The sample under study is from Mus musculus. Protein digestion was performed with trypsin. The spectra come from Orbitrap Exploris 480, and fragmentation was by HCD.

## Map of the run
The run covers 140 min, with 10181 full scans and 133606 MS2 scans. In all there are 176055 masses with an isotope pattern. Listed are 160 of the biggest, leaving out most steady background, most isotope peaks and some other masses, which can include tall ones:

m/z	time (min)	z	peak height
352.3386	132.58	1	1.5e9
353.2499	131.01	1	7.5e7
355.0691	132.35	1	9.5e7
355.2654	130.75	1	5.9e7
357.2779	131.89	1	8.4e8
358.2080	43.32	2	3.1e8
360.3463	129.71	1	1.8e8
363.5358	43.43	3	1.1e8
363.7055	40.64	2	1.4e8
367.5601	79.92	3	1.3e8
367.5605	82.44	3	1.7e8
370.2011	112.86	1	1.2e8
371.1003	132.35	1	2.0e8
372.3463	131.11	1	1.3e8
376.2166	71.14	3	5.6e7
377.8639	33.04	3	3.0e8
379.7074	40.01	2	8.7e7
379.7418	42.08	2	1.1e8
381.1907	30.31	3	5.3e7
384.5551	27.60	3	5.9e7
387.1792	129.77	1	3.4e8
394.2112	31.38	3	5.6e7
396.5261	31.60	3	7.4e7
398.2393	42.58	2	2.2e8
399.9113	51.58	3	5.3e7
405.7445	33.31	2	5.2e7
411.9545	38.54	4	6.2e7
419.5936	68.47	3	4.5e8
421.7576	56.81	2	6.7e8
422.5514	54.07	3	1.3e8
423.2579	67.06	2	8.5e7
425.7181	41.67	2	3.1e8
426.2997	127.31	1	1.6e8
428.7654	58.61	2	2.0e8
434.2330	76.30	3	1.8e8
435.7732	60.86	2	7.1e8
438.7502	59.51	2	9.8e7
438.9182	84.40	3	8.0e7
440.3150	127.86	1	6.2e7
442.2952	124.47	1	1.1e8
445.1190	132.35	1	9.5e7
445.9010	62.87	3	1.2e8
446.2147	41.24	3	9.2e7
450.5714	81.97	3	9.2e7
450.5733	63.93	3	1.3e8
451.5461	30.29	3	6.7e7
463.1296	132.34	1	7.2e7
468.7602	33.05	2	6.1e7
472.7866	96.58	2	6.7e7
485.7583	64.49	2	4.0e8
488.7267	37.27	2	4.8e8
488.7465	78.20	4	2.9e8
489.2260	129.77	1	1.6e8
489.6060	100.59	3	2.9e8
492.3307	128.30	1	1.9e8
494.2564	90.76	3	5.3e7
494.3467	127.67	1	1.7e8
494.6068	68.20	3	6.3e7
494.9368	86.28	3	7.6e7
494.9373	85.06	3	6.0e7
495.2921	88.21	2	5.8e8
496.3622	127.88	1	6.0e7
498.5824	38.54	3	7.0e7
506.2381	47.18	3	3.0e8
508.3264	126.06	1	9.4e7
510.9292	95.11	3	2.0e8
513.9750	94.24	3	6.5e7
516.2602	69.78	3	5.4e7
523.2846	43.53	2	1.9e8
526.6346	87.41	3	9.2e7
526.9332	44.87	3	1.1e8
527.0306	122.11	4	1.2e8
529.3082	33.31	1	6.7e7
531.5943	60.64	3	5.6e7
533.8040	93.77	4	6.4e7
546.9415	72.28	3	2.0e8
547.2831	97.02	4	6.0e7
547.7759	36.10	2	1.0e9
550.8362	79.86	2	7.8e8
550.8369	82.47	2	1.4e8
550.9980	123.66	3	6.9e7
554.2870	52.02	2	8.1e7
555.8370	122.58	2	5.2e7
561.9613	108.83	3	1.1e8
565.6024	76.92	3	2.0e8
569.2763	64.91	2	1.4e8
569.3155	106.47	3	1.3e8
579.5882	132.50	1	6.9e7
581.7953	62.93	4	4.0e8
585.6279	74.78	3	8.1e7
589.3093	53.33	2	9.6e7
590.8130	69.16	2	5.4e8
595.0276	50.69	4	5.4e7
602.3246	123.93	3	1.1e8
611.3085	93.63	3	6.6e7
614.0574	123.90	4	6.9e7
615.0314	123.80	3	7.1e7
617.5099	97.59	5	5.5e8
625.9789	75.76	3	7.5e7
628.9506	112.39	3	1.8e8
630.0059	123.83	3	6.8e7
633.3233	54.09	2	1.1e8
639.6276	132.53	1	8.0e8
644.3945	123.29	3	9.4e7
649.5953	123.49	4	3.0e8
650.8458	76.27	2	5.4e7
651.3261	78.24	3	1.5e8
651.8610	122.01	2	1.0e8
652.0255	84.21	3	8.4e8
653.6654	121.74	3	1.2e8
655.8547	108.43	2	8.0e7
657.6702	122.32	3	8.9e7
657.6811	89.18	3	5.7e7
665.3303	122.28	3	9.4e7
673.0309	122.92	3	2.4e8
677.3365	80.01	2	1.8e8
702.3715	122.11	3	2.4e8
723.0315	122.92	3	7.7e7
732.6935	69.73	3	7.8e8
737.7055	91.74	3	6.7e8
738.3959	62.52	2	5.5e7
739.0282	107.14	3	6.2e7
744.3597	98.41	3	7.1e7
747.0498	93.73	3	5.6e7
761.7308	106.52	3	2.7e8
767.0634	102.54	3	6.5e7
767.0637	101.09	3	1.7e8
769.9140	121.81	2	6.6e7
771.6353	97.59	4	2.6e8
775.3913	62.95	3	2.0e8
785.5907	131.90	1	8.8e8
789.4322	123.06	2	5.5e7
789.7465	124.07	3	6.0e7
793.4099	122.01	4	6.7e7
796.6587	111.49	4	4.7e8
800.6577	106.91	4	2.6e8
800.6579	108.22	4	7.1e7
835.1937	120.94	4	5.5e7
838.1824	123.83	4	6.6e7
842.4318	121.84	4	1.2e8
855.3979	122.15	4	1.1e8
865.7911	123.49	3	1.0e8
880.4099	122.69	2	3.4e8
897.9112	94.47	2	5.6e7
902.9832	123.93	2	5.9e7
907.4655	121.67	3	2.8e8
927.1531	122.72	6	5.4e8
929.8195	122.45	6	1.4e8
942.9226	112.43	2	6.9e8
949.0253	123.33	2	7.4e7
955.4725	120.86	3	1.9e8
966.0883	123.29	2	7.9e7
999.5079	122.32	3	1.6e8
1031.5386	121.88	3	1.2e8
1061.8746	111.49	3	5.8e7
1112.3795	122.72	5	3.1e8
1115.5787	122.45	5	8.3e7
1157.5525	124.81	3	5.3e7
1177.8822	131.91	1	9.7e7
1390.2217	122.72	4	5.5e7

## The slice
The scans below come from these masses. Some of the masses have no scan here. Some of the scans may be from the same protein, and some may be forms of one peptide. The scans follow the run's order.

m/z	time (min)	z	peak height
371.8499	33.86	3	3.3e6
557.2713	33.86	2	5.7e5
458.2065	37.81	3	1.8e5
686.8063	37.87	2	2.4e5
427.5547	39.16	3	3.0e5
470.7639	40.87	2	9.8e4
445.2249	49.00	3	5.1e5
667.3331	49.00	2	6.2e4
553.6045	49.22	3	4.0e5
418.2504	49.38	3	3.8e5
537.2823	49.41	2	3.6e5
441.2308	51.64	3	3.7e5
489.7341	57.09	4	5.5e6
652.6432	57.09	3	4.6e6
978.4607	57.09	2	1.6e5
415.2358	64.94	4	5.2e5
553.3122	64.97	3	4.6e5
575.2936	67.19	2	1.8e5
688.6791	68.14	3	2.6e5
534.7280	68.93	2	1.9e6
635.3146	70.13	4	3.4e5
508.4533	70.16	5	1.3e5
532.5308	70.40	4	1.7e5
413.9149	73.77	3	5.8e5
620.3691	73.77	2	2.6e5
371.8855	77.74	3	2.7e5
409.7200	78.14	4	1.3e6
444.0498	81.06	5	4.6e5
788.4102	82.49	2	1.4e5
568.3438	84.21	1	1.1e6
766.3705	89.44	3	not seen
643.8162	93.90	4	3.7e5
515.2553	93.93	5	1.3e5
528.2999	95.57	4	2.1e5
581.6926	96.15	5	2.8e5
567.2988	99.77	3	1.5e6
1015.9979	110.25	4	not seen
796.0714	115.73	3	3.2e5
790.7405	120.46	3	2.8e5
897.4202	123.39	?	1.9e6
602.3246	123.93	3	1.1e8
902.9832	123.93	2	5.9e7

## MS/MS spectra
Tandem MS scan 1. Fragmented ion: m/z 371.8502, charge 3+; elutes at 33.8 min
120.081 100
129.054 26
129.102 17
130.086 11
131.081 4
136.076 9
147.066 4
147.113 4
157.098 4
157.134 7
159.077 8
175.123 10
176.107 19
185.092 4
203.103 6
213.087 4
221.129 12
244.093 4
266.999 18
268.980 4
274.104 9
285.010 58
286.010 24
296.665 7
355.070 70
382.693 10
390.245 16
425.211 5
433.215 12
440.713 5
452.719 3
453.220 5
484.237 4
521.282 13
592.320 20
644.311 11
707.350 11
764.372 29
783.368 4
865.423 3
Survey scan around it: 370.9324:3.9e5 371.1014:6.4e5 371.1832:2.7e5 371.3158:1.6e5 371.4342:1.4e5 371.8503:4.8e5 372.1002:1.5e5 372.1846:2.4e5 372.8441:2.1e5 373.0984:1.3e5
Annotation: [(390.25, "y3"), (521.28, "y4"), (592.32, "y5"), (296.67, "y5++"), (707.35, "y6"), (764.37, "y7"), (382.69, "y7++"), (865.42, "y8"), (433.22, "y8++"), (221.13, "a2"), (244.09, "int(GDA)"), (274.10, "int(TGD)"), (120.08, "imm(F)")]
Sequences that fit:
  FTTGDAMSKR (0.99)
Source protein: Coactosin-like protein (Cotl1, Q9CQI6)

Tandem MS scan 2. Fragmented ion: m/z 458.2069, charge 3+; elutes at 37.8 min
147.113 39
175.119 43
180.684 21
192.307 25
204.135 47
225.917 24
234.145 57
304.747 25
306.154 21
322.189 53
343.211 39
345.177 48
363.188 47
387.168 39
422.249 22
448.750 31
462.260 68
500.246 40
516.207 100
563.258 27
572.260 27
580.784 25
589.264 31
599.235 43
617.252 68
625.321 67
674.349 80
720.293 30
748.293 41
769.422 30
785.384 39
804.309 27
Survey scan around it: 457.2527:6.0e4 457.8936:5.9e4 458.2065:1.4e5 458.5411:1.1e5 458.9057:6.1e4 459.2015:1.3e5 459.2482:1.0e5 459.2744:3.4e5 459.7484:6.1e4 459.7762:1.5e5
Annotation: [(147.11, "y1"), (234.15, "y2"), (363.19, "y3"), (462.26, "y4"), (625.32, "y5"), (387.17, "b3"), (516.21, "b4"), (617.25, "b5"), (748.29, "b6"), (345.18, "y3-H2O"), (599.24, "b5-H2O")]
Sequences that fit:
  RDDETMYVESK (0.99)
Source protein: Actin-related protein 2/3 complex subunit 2 (Arpc2, Q9CVB6)

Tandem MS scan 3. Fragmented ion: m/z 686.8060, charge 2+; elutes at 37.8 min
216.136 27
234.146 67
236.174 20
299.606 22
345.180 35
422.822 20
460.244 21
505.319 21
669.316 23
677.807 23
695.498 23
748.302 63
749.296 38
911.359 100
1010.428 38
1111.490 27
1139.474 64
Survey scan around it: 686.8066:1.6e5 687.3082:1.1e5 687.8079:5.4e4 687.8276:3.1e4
Annotation: [(234.15, "y2"), (748.30, "b6"), (911.36, "b7"), (1010.43, "b8"), (1139.47, "b9"), (216.14, "y2-H2O"), (345.18, "y3-H2O"), (677.81, "parent-H2O++")]
Sequences that fit:
  RDDETMYVESK (0.90)
Source protein: Actin-related protein 2/3 complex subunit 2 (Arpc2, Q9CVB6)

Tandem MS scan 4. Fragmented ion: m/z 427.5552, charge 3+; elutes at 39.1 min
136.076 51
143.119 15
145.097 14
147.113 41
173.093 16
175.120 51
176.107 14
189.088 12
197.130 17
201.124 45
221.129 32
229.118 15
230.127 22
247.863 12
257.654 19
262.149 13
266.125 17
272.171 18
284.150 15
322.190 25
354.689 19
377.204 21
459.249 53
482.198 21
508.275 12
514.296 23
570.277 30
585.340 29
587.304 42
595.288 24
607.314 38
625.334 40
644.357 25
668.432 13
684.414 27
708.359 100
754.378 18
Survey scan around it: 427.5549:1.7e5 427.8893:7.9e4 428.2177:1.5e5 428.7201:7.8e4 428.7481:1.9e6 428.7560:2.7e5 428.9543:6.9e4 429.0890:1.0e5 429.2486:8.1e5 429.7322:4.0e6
Annotation: [(175.12, "y1"), (322.19, "y2"), (459.25, "y3"), (230.13, "y3++"), (587.30, "y4"), (508.28, "y8++"), (266.13, "b3"), (482.20, "b5"), (595.29, "b6"), (570.28, "y4-NH3")]
Sequences that fit:
  AGHSELVQHFR (0.99)
Source protein: Ankyrin repeat domain-containing protein SOWAHC (Sowahc, Q8C0J6)

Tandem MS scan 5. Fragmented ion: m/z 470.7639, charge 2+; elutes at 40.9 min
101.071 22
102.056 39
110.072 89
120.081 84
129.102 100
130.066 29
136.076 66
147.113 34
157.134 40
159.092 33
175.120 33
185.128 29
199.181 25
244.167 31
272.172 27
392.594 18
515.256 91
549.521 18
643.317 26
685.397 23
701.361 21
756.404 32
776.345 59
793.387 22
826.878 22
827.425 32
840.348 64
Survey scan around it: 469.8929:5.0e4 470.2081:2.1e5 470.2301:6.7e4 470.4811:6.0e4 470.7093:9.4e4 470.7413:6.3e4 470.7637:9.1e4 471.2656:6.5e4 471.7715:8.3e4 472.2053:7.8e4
Annotation: [(175.12, "y1"), (515.26, "y4"), (643.32, "y5"), (756.40, "y6"), (827.43, "y7"), (185.13, "b2"), (157.13, "a2"), (101.07, "imm(Q)"), (102.06, "imm(E)")]
Sequences that fit:
  IAIQPNER (0.99)
Source protein: Rho GTPase-activating protein 27 (Arhgap27, A2AB59)

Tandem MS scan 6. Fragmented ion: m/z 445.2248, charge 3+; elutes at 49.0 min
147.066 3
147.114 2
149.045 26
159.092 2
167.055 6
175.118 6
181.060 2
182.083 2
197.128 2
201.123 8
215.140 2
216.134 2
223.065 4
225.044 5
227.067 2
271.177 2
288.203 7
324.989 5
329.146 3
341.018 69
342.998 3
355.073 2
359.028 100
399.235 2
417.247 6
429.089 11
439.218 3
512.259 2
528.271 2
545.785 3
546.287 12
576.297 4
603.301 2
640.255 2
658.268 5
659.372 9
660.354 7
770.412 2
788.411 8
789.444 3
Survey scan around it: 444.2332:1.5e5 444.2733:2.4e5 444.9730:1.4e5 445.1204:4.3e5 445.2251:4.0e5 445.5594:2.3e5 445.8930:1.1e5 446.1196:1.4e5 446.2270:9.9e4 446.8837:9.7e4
Annotation: [(175.12, "y1"), (288.20, "y2"), (417.25, "y3"), (546.29, "y4"), (659.37, "y5"), (788.41, "y6"), (545.79, "y9++"), (603.30, "y10++"), (271.18, "y2-NH3"), (399.24, "y3-H2O"), (528.27, "y4-H2O"), (770.41, "y6-H2O"), (227.07, "b2-NH3"), (658.27, "b6-NH3"), (329.15, "b6-H2O++"), (439.22, "parent-H2O+++")]
Sequences that fit:
  QDSSKELEELR (0.99)
Source protein: Spliceosome associated factor 3, U4/U6 recycling protein (Sart3, Q9JLI8)

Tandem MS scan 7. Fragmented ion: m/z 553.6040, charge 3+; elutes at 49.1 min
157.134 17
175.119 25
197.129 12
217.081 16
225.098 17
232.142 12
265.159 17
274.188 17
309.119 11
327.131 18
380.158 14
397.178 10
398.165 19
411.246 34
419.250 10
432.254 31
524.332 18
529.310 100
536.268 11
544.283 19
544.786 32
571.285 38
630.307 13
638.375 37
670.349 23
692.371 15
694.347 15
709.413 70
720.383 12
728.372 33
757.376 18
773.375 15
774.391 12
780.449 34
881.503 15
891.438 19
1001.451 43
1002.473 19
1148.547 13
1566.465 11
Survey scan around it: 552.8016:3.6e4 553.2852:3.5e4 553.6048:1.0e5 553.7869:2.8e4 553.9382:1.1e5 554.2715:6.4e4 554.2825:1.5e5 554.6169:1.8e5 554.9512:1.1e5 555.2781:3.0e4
Annotation: [(175.12, "y1"), (232.14, "y2"), (432.25, "y4"), (529.31, "y5"), (265.16, "y5++"), (773.38, "y7"), (571.29, "b5"), (670.35, "b6"), (757.38, "b7"), (1001.45, "b9")]
Sequences that fit:
  LERGDVSEDEPSLGR (0.99)
Source protein: mRNA cap guanine-N(7) methyltransferase (Rnmt, Q9D0L8)

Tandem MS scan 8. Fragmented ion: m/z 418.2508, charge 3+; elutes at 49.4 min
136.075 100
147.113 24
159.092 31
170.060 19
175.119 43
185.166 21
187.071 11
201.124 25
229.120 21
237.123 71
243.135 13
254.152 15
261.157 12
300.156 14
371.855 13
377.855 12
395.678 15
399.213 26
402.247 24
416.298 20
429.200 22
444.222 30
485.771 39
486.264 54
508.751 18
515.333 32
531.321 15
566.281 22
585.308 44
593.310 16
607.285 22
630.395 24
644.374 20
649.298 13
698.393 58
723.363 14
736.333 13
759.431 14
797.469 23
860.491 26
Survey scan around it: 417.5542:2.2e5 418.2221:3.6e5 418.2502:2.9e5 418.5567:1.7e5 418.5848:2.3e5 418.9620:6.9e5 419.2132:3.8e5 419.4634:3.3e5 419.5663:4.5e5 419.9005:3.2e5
Annotation: [(175.12, "y1"), (399.21, "y3"), (585.31, "y5"), (698.39, "y6"), (797.47, "y7")]
Sequences that fit:
  VKDLVLSVHSR (0.99)
Source protein: Spliceosome associated factor 3, U4/U6 recycling protein (Sart3, Q9JLI8)
Probable second peptide in the scan: RADTYELQVR/3 at m/z 417.55, with y3 402.25, b4 444.22, y4 515.33, b5 607.29, y5 644.37, b6 736.33

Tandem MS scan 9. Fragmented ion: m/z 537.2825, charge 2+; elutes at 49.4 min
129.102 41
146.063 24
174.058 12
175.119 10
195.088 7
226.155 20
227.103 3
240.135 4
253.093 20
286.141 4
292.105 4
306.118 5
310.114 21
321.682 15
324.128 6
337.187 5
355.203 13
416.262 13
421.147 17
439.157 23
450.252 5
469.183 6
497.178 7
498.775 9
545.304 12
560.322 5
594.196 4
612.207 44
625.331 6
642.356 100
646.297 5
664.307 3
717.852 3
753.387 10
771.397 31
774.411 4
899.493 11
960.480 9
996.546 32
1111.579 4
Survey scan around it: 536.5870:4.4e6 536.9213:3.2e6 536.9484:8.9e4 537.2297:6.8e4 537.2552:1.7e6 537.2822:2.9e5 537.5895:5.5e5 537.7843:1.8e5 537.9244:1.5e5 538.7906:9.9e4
Annotation: [(175.12, "y1"), (416.26, "y3"), (560.32, "y5"), (774.41, "y7"), (960.48, "y9"), (771.40, "b8"), (642.36, "y6-NH3"), (321.68, "y6-NH3++"), (753.39, "b8-H2O")]
Sequences that fit:
  IGEDVSGLQR (0.98)
Source protein: Coactosin-like protein (Cotl1, Q9CQI6)

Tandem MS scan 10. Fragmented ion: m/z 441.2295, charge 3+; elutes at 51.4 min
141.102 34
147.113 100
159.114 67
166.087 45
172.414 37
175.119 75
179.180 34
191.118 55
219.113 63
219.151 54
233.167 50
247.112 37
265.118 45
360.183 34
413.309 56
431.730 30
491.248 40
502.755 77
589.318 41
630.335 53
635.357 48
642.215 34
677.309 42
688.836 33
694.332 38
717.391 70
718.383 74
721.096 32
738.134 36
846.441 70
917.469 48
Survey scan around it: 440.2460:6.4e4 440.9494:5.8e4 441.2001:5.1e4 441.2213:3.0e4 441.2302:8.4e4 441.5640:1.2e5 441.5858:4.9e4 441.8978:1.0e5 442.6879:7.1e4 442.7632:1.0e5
Annotation: [(175.12, "y1"), (717.39, "y6"), (846.44, "y7"), (917.47, "y8"), (502.76, "y9++"), (219.11, "b2"), (191.12, "a2")]
Sequences that fit:
  FAVSAEAEDKVR (0.99)
Source protein: Protein KHNYN (Khnyn, Q80U38)

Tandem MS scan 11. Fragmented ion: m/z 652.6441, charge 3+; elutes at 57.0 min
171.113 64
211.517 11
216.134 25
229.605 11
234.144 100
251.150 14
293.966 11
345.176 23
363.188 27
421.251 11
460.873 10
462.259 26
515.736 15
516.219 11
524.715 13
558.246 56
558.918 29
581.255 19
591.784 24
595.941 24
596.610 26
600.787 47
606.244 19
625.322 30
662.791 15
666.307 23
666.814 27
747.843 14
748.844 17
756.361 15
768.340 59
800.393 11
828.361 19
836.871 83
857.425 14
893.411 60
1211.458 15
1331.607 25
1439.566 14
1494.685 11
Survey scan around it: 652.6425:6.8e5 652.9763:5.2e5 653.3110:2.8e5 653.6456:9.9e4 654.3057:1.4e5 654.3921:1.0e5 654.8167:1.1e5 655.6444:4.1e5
Compared with scan 2, the neutral mass is about 583.31 Da heavier. Recurring here: that scan's y2, y3, y4 and y5. Moved by the same mass: that scan's b6 to 1331.61 (b11 here).
Annotation: [(234.14, "y2"), (363.19, "y3"), (462.26, "y4"), (625.32, "y5"), (756.36, "y6"), (768.34, "y12++"), (836.87, "y13++"), (558.25, "y13+++"), (893.41, "y14++"), (595.94, "y14+++"), (171.11, "b2"), (600.79, "b10++"), (1331.61, "b11"), (666.31, "b11++"), (747.84, "b12++"), (216.13, "y2-H2O"), (345.18, "y3-H2O"), (828.36, "y13-NH3++"), (591.78, "b10-H2O++"), (251.15, "int(IH)"), (666.81, "b11++ 13C")]
Sequences that fit:
  AVIHYRDDETMYVESK (0.99)
Source protein: Actin-related protein 2/3 complex subunit 2 (Arpc2, Q9CVB6)

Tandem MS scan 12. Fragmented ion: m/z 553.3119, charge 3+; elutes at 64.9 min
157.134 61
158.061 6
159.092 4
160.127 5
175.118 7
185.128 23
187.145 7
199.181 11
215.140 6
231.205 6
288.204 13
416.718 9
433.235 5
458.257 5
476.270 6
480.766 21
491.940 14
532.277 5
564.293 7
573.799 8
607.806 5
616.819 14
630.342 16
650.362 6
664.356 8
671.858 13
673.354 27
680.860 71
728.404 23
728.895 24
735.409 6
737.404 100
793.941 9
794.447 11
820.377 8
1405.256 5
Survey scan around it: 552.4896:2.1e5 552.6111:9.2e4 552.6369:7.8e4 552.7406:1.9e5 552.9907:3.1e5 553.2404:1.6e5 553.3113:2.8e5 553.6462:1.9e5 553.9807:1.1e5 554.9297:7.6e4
Annotation: [(476.27, "y4"), (480.77, "y8++"), (573.80, "y10++"), (630.34, "y11++"), (680.86, "y12++"), (737.40, "y13++"), (491.94, "y13+++"), (793.94, "y14++"), (185.13, "b2"), (458.26, "y4-H2O"), (671.86, "y12-H2O++"), (728.40, "y13-H2O++"), (728.90, "y13-NH3++"), (157.13, "a2"), (187.15, "int(LT-CO)"), (215.14, "int(LT)"), (794.45, "y14++ 13C")]
Sequences that fit:
  ALLTLADGRRDESLK (0.99)
Source protein: Annexin A3 (Anxa3, O35639)

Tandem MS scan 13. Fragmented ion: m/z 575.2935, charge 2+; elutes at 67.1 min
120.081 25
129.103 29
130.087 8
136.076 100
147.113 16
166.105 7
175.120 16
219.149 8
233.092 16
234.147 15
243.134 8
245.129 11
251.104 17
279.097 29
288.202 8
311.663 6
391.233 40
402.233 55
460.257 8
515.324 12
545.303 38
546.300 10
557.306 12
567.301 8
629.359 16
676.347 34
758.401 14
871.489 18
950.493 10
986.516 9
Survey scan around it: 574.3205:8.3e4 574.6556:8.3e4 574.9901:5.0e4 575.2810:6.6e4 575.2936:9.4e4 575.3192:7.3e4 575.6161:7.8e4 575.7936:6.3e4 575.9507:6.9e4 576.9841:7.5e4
Annotation: [(147.11, "y1"), (234.15, "y2"), (402.23, "y4"), (515.32, "y5"), (629.36, "y6"), (758.40, "y7"), (871.49, "y8"), (986.52, "y9"), (279.10, "b2"), (129.10, "y1-H2O"), (130.09, "y1-NH3"), (251.10, "a2"), (243.13, "int(LE)"), (136.08, "imm(Y)")]
Sequences that fit:
  YDLENLPASK (0.99)
Source protein: Actin-related protein 2/3 complex subunit 2 (Arpc2, Q9CVB6)

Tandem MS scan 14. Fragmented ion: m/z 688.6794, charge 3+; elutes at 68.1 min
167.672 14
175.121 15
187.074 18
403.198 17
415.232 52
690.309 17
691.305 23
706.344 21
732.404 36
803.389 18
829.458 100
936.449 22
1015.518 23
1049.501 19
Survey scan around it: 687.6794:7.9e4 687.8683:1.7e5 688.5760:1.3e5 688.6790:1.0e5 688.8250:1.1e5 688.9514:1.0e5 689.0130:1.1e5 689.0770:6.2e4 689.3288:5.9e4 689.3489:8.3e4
Annotation: [(175.12, "y1"), (732.40, "y7"), (829.46, "y8"), (415.23, "y8++"), (1015.52, "y10"), (706.34, "b6"), (936.45, "b8"), (187.07, "int(GE)")]
Sequences that fit:
  KEEYGVTELGEPSNSAVVR (0.90)
Source protein: Interferon-induced transmembrane protein 2 (Ifitm2, Q99J93)

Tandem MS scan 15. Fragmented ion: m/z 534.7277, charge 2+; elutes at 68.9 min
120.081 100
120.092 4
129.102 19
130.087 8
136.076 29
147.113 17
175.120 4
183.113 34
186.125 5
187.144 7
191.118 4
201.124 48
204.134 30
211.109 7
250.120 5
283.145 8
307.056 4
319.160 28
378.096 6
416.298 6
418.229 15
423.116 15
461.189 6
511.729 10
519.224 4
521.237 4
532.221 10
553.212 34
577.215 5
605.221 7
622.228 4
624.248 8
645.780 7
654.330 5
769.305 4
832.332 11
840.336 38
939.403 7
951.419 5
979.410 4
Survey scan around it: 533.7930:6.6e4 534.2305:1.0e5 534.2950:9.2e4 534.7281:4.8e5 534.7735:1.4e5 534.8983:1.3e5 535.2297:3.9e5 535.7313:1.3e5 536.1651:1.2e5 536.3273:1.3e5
Annotation: [(147.11, "y1"), (204.13, "y2"), (319.16, "y3"), (840.34, "y8"), (939.40, "y9"), (129.10, "y1-H2O"), (130.09, "y1-NH3"), (186.13, "y2-H2O"), (211.11, "b2-H2O"), (201.12, "a2"), (136.08, "imm(Y)")]
Sequences that fit:
  EVGGYDEDGK (0.35)
  EGVGYDEDGK (0.35)
Two adjacent residues could be the other way round.

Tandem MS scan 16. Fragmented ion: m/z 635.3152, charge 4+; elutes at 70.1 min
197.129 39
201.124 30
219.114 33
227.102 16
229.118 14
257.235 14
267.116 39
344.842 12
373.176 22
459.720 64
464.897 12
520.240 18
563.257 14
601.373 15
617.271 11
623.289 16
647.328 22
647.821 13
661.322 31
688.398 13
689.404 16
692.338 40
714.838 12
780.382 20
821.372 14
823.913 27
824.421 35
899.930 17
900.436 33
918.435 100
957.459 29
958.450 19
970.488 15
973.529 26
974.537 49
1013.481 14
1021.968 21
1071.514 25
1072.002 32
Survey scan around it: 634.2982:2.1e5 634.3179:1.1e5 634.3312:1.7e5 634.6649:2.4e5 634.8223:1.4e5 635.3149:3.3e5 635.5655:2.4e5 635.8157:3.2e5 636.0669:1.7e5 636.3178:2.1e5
Annotation: [(692.34, "y7"), (821.37, "y8"), (918.44, "y9"), (459.72, "y9++"), (714.84, "y13++"), (899.93, "y17++"), (957.46, "y18++"), (1021.97, "y19++"), (1071.51, "y20++"), (201.12, "b2"), (900.44, "y9-H2O")]
Sequences that fit:
  LSPVVEDGAELHHHVPEGWTGGSK (0.90)
Source protein: Ankyrin repeat domain-containing protein SOWAHC (Sowahc, Q8C0J6)

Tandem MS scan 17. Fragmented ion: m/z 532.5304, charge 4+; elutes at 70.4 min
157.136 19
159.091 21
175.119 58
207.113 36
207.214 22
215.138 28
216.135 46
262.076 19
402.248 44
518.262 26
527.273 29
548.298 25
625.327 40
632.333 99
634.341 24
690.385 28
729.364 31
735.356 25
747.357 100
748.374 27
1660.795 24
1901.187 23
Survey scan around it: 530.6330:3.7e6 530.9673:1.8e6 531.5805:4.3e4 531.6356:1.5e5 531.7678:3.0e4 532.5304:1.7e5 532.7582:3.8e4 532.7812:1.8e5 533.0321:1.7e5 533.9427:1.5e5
Annotation: [(175.12, "y1"), (402.25, "y3"), (632.33, "y5"), (747.36, "y6"), (216.14, "b2"), (548.30, "b9++"), (634.34, "b11++"), (748.37, "b13++"), (729.36, "y6-H2O"), (625.33, "b11-H2O++")]
Sequences that fit:
  SKPLFHHFTTAIDTENIR (0.90)
Source protein: Guanine nucleotide-binding protein subunit alpha-12 (Gna12, P27600)

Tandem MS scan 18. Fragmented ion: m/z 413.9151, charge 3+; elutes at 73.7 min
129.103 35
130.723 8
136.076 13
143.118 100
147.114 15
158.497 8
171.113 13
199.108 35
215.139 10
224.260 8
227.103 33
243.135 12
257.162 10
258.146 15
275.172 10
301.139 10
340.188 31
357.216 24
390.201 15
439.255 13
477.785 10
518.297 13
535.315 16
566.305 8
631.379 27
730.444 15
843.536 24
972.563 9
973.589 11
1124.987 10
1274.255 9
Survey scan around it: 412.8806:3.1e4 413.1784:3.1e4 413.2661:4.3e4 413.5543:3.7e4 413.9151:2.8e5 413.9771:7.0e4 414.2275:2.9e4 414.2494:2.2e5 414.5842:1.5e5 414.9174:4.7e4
Annotation: [(147.11, "y1"), (275.17, "y2"), (390.20, "y3"), (518.30, "y4"), (631.38, "y5"), (730.44, "y6"), (843.54, "y7"), (972.56, "y8"), (535.32, "y9++"), (171.11, "b2"), (129.10, "y1-H2O"), (257.16, "y2-H2O"), (258.15, "y2-NH3"), (357.22, "y6-NH3++"), (477.79, "y8-H2O++"), (143.12, "a2"), (199.11, "int(PE-CO)"), (215.14, "int(EL-CO)"), (227.10, "int(PE)"), (243.14, "int(EL)"), (340.19, "int(IPE)"), (439.26, "int(PELV)")]
Sequences that fit:
  GIPELVLKDQK (0.99)
Source protein: Integrin alpha-6 (Itga6, Q61739)

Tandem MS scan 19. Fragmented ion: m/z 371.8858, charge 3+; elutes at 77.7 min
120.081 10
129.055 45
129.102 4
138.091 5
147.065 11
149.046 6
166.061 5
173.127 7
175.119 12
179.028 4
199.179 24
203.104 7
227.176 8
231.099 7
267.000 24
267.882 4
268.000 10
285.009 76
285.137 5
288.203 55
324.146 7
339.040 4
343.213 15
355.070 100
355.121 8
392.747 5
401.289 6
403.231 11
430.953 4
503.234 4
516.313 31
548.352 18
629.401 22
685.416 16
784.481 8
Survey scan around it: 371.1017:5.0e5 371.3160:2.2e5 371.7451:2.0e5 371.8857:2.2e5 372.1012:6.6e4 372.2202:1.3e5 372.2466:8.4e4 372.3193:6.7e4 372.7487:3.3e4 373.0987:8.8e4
Annotation: [(175.12, "y1"), (288.20, "y2"), (401.29, "y3"), (548.35, "y4"), (685.42, "y5"), (343.21, "y5++"), (784.48, "y6"), (392.75, "y6++"), (173.13, "a2"), (120.08, "imm(F)")]
Sequences that fit:
  VTEVHFLLR (0.99)
Source protein: Exostosin-like 3 (Extl3, Q9WVL6)

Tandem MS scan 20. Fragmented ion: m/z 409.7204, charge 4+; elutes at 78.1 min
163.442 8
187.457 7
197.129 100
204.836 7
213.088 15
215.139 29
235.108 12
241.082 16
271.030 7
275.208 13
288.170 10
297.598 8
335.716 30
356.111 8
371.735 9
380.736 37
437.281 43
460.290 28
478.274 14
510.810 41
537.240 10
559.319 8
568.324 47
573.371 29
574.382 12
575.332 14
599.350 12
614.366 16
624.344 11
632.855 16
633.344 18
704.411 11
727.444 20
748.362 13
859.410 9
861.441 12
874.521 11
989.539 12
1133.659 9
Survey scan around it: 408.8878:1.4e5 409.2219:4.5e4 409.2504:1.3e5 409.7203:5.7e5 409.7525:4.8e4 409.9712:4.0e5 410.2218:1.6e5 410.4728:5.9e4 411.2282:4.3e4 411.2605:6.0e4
Annotation: [(275.21, "y2"), (380.74, "y6++"), (437.28, "y7++"), (510.81, "y8++"), (568.32, "y9++"), (632.86, "y10++"), (371.74, "y6-H2O++"), (559.32, "y9-H2O++"), (624.34, "y10-NH3++"), (215.14, "a2")]
Sequences that fit:
  ELEEDFIRSELKK (0.99)
Source protein: Coactosin-like protein (Cotl1, Q9CQI6)

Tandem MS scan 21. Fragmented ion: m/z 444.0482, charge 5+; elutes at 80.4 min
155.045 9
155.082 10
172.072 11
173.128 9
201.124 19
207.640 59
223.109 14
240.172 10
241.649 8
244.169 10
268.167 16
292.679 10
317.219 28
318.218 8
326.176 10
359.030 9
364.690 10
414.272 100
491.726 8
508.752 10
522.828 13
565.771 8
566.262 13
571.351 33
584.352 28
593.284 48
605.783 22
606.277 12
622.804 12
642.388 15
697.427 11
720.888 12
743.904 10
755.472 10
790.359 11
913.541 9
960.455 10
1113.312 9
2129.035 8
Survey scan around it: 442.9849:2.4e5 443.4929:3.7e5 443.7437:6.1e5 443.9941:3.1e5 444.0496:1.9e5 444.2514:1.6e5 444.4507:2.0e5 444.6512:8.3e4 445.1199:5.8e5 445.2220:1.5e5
Annotation: [(584.35, "y5"), (292.68, "y5++"), (697.43, "y6"), (522.83, "y9++"), (571.35, "y10++"), (566.26, "b5")]
Sequences that fit:
  LEGHELPADLPPHLIPPSKR (0.90)
Source protein: EH domain-containing protein 1 (Ehd1, Q9WVK4)

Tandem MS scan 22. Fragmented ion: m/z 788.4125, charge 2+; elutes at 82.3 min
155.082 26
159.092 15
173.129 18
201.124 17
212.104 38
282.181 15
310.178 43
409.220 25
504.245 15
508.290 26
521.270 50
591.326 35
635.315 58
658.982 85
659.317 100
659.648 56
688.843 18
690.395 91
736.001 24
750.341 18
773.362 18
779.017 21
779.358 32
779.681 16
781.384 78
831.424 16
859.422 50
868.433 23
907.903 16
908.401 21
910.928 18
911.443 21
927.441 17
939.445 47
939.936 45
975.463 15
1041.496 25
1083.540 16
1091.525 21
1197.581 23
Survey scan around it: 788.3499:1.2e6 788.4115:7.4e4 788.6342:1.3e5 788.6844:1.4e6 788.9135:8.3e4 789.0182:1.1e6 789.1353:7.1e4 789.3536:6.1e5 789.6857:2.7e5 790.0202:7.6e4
Annotation: [(409.22, "y3"), (635.32, "y5"), (750.34, "y6")]
Sequences that fit:
  NLRDLLTDEPFSR (0.90)
Source protein: RING-type E3 ubiquitin-protein ligase PPIL2 (Ppil2, Q9D787)

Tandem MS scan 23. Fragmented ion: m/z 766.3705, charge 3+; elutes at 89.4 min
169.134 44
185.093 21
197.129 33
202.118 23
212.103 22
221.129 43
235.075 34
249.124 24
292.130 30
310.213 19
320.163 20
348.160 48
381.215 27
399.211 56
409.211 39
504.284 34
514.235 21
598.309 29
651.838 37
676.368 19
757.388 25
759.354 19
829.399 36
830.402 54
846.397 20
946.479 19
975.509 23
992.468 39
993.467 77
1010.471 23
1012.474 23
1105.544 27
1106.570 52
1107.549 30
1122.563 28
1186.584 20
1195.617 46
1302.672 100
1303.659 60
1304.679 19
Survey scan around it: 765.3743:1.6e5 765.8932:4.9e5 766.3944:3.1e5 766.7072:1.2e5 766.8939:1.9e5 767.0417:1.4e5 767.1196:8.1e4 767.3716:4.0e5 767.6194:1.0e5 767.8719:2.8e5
Annotation: none
Sequences that fit: unknown
Seems to contain ions of: QTPVLYAMLDHSR/2 at m/z 765.89, with y3 399.21, y4 514.24, y7 829.40, y8 992.47, y9 1105.54

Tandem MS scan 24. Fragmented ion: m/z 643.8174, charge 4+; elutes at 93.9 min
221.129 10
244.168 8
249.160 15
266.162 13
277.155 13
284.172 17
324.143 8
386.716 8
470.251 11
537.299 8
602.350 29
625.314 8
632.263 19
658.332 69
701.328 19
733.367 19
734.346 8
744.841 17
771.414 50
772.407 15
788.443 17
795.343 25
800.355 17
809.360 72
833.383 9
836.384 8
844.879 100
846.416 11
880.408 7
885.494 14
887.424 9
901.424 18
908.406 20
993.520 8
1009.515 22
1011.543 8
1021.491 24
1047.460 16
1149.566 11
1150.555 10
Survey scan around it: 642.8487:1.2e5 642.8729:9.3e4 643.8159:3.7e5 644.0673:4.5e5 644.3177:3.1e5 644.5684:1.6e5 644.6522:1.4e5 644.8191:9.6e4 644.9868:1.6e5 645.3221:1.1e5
Annotation: [(284.17, "y2"), (470.25, "y3"), (658.33, "y5"), (771.41, "y6"), (632.26, "b6"), (908.41, "b8"), (1021.49, "b9"), (1149.57, "b10"), (701.33, "b12++"), (744.84, "b13++"), (809.36, "b14++"), (844.88, "b15++"), (901.42, "b16++"), (266.16, "y2-H2O"), (800.36, "b14-H2O++"), (249.16, "int(YL-CO)"), (277.16, "int(YL)"), (324.14, "int(WH)")]
Sequences that fit:
  SRDGSEYLIQHDSEAIISTWHK (0.99)
Source protein: Rho GTPase-activating protein 27 (Arhgap27, A2AB59)

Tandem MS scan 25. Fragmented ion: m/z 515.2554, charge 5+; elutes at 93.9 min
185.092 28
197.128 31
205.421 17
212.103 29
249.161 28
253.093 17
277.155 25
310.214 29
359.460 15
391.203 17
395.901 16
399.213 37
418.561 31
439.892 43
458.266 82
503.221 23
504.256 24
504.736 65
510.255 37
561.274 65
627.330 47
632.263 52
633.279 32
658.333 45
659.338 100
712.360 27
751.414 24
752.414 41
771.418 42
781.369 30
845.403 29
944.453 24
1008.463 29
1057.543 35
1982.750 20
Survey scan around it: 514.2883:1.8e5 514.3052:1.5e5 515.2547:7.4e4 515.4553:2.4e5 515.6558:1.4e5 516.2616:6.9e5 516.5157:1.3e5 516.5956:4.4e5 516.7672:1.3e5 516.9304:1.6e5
The same neutral mass as scan 24, at another charge and at about the same time. Recurring here: that scan's b6, y5 and y6.
Annotation: [(658.33, "y5"), (771.42, "y6"), (391.20, "y10+++"), (712.36, "y12++"), (503.22, "b5"), (632.26, "b6")]
Sequences that fit:
  SRDGSEYLIQHDSEAIISTWHK (0.90)
Source protein: Rho GTPase-activating protein 27 (Arhgap27, A2AB59)

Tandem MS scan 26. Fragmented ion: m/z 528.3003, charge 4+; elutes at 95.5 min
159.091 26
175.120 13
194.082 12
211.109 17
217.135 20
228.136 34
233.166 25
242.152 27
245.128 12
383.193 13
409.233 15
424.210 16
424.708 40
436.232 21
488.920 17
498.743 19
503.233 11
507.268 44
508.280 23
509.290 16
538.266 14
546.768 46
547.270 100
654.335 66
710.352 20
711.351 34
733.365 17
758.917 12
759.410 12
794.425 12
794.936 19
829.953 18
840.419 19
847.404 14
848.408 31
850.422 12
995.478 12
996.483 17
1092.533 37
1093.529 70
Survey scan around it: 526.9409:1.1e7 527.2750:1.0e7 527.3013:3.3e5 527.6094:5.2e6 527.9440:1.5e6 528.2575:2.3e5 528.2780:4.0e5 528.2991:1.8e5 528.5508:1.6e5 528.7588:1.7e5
Annotation: [(175.12, "y1"), (409.23, "y3"), (436.23, "y11+++"), (758.92, "y13++"), (794.43, "y14++"), (829.95, "y15++"), (242.15, "b2"), (794.94, "b15++")]
Sequences that fit:
  IQIPAAPIREEVAAEIPHR (0.90)
Source protein: Exostosin-like 3 (Extl3, Q9WVL6)

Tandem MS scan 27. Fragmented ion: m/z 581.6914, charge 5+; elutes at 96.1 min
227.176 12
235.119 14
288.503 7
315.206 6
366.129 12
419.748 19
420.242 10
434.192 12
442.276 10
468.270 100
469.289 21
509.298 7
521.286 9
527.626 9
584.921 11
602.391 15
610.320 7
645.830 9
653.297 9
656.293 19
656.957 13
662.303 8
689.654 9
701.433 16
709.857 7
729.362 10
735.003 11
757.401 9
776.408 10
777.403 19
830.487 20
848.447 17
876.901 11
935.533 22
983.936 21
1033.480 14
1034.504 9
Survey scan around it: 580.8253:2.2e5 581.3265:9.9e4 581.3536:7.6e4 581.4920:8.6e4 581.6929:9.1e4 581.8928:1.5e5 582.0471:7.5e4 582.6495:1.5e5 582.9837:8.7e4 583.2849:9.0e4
Annotation: [(602.39, "y6"), (527.63, "y14+++"), (848.45, "y15++"), (662.30, "b11++"), (983.94, "b16++"), (656.29, "b16+++"), (1033.48, "b17++"), (735.00, "b18+++"), (653.30, "b11-H2O++")]
Sequences that fit:
  VDHDERLDLDDGRWEDVHVITGALK with an M+1 precursor (0.85)
Source protein: Rho GTPase-activating protein 27 (Arhgap27, A2AB59)

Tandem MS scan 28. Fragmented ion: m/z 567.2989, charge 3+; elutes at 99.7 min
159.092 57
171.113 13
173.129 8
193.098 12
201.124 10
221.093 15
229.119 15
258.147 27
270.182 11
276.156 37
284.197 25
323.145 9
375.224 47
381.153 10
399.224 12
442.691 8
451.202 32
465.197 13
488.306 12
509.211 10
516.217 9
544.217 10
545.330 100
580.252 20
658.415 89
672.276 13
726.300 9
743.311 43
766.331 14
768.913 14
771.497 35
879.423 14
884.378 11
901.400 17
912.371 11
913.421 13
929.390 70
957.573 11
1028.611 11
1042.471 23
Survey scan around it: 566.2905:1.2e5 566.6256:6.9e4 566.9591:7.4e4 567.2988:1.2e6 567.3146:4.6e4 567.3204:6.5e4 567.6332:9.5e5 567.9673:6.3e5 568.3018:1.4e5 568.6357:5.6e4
Annotation: [(276.16, "y2"), (375.22, "y3"), (488.31, "y4"), (545.33, "y5"), (658.42, "y6"), (771.50, "y7"), (957.57, "y8"), (1028.61, "y9"), (768.91, "y14++"), (221.09, "b2"), (544.22, "b5"), (672.28, "b6"), (743.31, "b7"), (929.39, "b8"), (465.20, "b8++"), (1042.47, "b9"), (258.15, "y2-H2O"), (912.37, "b8-NH3"), (193.10, "a2"), (516.22, "a5"), (901.40, "a8"), (171.11, "int(IG)"), (201.12, "int(VE-CO)"), (229.12, "int(VE)"), (270.18, "int(GIV)"), (284.20, "int(IIG)"), (323.15, "int(GHQ)"), (381.15, "int(GEGH)"), (399.22, "int(GIVE)"), (159.09, "imm(W)")]
Sequences that fit:
  YGEGHQAWIIGIVEK (0.99)
Source protein: Selenide, water dikinase 1 (Sephs1, Q8BH69)

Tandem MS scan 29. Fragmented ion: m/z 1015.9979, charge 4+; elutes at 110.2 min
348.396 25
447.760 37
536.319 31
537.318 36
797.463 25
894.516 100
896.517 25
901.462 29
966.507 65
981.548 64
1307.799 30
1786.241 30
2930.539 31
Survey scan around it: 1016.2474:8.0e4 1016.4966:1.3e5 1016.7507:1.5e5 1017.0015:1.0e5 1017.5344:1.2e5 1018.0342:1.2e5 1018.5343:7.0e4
Annotation: [(797.46, "y7"), (894.52, "y8"), (447.76, "y8++"), (981.55, "y9"), (536.32, "b5"), (966.51, "b17++")]
Sequences that fit:
  ALIHTPPQRPQDDYSVLFEDTSYADGYSPPLNVAQR (0.60)
Source protein: SAGA-associated factor 29 (Sgf29, Q9DA08), if the peptide is right

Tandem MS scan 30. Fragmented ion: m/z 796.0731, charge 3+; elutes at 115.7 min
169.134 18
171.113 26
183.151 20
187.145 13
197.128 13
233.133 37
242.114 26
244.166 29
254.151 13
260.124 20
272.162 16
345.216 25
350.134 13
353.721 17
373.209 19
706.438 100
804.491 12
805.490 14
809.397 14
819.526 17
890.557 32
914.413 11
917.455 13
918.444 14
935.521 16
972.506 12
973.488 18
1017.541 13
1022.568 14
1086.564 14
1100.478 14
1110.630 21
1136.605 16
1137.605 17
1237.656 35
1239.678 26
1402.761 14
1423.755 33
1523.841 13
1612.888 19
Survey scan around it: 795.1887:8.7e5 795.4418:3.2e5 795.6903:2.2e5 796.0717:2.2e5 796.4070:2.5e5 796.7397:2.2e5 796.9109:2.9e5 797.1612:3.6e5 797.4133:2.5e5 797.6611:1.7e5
Annotation: [(804.49, "y7"), (935.52, "y8"), (1022.57, "y9"), (1136.61, "y10"), (1237.66, "y11"), (1423.76, "y13"), (197.13, "b2-CH4SO"), (254.15, "b3-CH4SO"), (233.13, "a2"), (1137.61, "y10 13C")]
Sequences that fit:
  M(ox)LGGNDFLVSVTNSMTVSELKK (0.90)
Source protein: Ubiquitin-like protein ISG15 (Isg15, Q64339)
Probable second peptide in the scan: TTGIVMDSGDGVTHTVPIYEGYALPHAILR/4 at m/z 796.66, with b3 260.12, b4 373.21, y6 706.44, y7 819.53, y12 1402.76, y14 1612.89

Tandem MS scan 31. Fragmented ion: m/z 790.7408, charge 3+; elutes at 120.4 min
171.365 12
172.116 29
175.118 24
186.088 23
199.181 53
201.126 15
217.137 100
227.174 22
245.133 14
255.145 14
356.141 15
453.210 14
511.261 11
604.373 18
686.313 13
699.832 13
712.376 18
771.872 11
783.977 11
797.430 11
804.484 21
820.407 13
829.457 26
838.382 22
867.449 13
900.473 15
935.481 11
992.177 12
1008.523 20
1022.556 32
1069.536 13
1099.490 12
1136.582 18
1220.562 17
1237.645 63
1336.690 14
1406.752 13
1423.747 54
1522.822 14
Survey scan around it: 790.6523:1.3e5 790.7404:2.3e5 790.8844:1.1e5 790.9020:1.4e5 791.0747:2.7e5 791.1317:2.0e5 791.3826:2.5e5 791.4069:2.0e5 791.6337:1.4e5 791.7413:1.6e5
Against scan 30, this peptide measures about 16.00 Da lighter. Shared peaks include scan 30's y7, y9, y10, y11 and y13.
Annotation: [(604.37, "y5"), (804.48, "y7"), (1022.56, "y9"), (1136.58, "y10"), (1237.65, "y11"), (1423.75, "y13"), (712.38, "y13++"), (1522.82, "y14"), (245.13, "b2"), (217.14, "a2"), (201.13, "int(VT)")]
Sequences that fit:
  MLGGNDFLVSVTNSMTVSELKK (0.90)
Source protein: Ubiquitin-like protein ISG15 (Isg15, Q64339)

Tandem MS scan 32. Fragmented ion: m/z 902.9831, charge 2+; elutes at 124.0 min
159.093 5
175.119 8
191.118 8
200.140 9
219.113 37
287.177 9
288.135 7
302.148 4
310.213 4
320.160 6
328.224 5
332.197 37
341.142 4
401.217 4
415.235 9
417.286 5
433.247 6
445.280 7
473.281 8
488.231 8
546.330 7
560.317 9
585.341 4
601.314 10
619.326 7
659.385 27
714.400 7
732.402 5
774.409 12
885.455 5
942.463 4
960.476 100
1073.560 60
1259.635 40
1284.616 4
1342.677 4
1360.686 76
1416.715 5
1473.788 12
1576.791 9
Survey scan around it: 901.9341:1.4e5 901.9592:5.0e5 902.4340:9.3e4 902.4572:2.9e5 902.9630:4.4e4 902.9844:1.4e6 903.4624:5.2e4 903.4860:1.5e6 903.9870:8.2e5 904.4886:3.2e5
Relative to scan 9, this peptide measures about 731.40 Da heavier. Recurring here: scan 9's y1, y5, y7 and y9.
Annotation: [(175.12, "y1"), (473.28, "y4"), (560.32, "y5"), (659.39, "y6"), (774.41, "y7"), (960.48, "y9"), (1073.56, "y10"), (1259.64, "y11"), (1360.69, "y12"), (1473.79, "y13"), (219.11, "b2"), (332.20, "b3"), (445.28, "b4"), (546.33, "b5"), (732.40, "b6"), (885.46, "y8-H2O"), (942.46, "y9-H2O"), (1342.68, "y12-H2O"), (714.40, "b6-H2O"), (191.12, "a2"), (417.29, "a4"), (288.14, "int(TW)"), (310.21, "int(LIT-H2O)"), (328.22, "int(LIT)"), (401.22, "int(ITW)"), (159.09, "imm(W)")]
Sequences that fit:
  FALITWIGEDVSGLQR (0.99)
Source protein: Coactosin-like protein (Cotl1, Q9CQI6)

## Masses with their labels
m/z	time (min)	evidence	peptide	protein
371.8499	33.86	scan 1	FTTGDAMSKR	Cotl1
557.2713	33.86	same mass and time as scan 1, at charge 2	FTTGDAMSKR	Cotl1
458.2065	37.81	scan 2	RDDETMYVESK	Arpc2
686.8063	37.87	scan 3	RDDETMYVESK	Arpc2
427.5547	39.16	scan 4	AGHSELVQHFR	Sowahc
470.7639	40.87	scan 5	IAIQPNER	Arhgap27
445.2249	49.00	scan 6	QDSSKELEELR	Sart3
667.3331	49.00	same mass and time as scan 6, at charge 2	QDSSKELEELR	Sart3
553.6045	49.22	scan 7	LERGDVSEDEPSLGR	Rnmt
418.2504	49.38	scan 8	VKDLVLSVHSR	Sart3
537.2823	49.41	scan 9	IGEDVSGLQR	Cotl1
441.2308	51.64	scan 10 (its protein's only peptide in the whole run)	FAVSAEAEDKVR	Khnyn (rests on one peptide)
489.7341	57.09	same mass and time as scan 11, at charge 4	AVIHYRDDETMYVESK	Arpc2
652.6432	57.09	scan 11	AVIHYRDDETMYVESK	Arpc2
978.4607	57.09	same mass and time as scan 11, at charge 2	AVIHYRDDETMYVESK	Arpc2
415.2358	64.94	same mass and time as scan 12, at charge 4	ALLTLADGRRDESLK	Anxa3
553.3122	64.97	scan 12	ALLTLADGRRDESLK	Anxa3
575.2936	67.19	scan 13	YDLENLPASK	Arpc2
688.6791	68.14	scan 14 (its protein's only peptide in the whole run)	KEEYGVTELGEPSNSAVVR	Ifitm2 (rests on one peptide)
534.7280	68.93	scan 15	EVGGYDEDGK (only a guess)	-
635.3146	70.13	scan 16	LSPVVEDGAELHHHVPEGWTGGSK	Sowahc
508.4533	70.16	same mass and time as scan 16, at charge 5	LSPVVEDGAELHHHVPEGWTGGSK	Sowahc
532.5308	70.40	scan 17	SKPLFHHFTTAIDTENIR	Gna12
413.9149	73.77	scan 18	GIPELVLKDQK	Itga6
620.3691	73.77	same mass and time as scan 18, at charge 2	GIPELVLKDQK	Itga6
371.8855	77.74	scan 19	VTEVHFLLR	Extl3
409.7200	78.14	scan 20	ELEEDFIRSELKK	Cotl1
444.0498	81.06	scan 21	LEGHELPADLPPHLIPPSKR	Ehd1
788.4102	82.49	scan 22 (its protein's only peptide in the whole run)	NLRDLLTDEPFSR	Ppil2 (rests on one peptide)
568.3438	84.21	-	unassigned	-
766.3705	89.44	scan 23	unassigned	-
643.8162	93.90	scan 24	SRDGSEYLIQHDSEAIISTWHK	Arhgap27
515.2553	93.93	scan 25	SRDGSEYLIQHDSEAIISTWHK	Arhgap27
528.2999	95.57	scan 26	IQIPAAPIREEVAAEIPHR	Extl3
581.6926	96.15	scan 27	VDHDERLDLDDGRWEDVHVITGALK with an M+1 precursor	Arhgap27
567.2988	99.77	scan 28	YGEGHQAWIIGIVEK	Sephs1
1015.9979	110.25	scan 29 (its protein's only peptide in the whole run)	ALIHTPPQRPQDDYSVLFEDTSYADGYSPPLNVAQR (uncertain)	Sgf29, if the peptide is right (rests on one peptide)
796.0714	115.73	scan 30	M(ox)LGGNDFLVSVTNSMTVSELKK	Isg15
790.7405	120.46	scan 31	MLGGNDFLVSVTNSMTVSELKK	Isg15
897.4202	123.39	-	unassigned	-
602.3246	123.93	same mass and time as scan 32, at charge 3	FALITWIGEDVSGLQR	Cotl1
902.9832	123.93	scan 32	FALITWIGEDVSGLQR	Cotl1

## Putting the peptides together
- Scans 1, 9, 20 and 32: 4 peptides of Coactosin-like protein (Cotl1, Q9CQI6). These scans cover residues 64-73, 76-91 and 119-131 of its 142 residues.
- Scans 2, 3, 11 and 13: 3 peptides of Actin-related protein 2/3 complex subunit 2 (Arpc2, Q9CVB6). These scans cover residues 97-106 and 142-157 of its 300 residues.
- Scans 4 and 16: 2 peptides of Ankyrin repeat domain-containing protein SOWAHC (Sowahc, Q8C0J6). These scans cover residues 23-33 and 414-437 of its 512 residues.
- Scans 5, 24, 25 and 27: 3 peptides of Rho GTPase-activating protein 27 (Arhgap27, A2AB59). These scans cover residues 27-34, 565-586 and 728-752 of its 869 residues.
- Scans 6 and 8: 2 peptides of Spliceosome associated factor 3, U4/U6 recycling protein (Sart3, Q9JLI8). These scans cover residues 361-371 and 437-447 of its 962 residues.
- Scans 19 and 26: 2 peptides of Exostosin-like 3 (Extl3, Q9WVL6). These scans cover residues 489-497 and 537-555 of its 918 residues.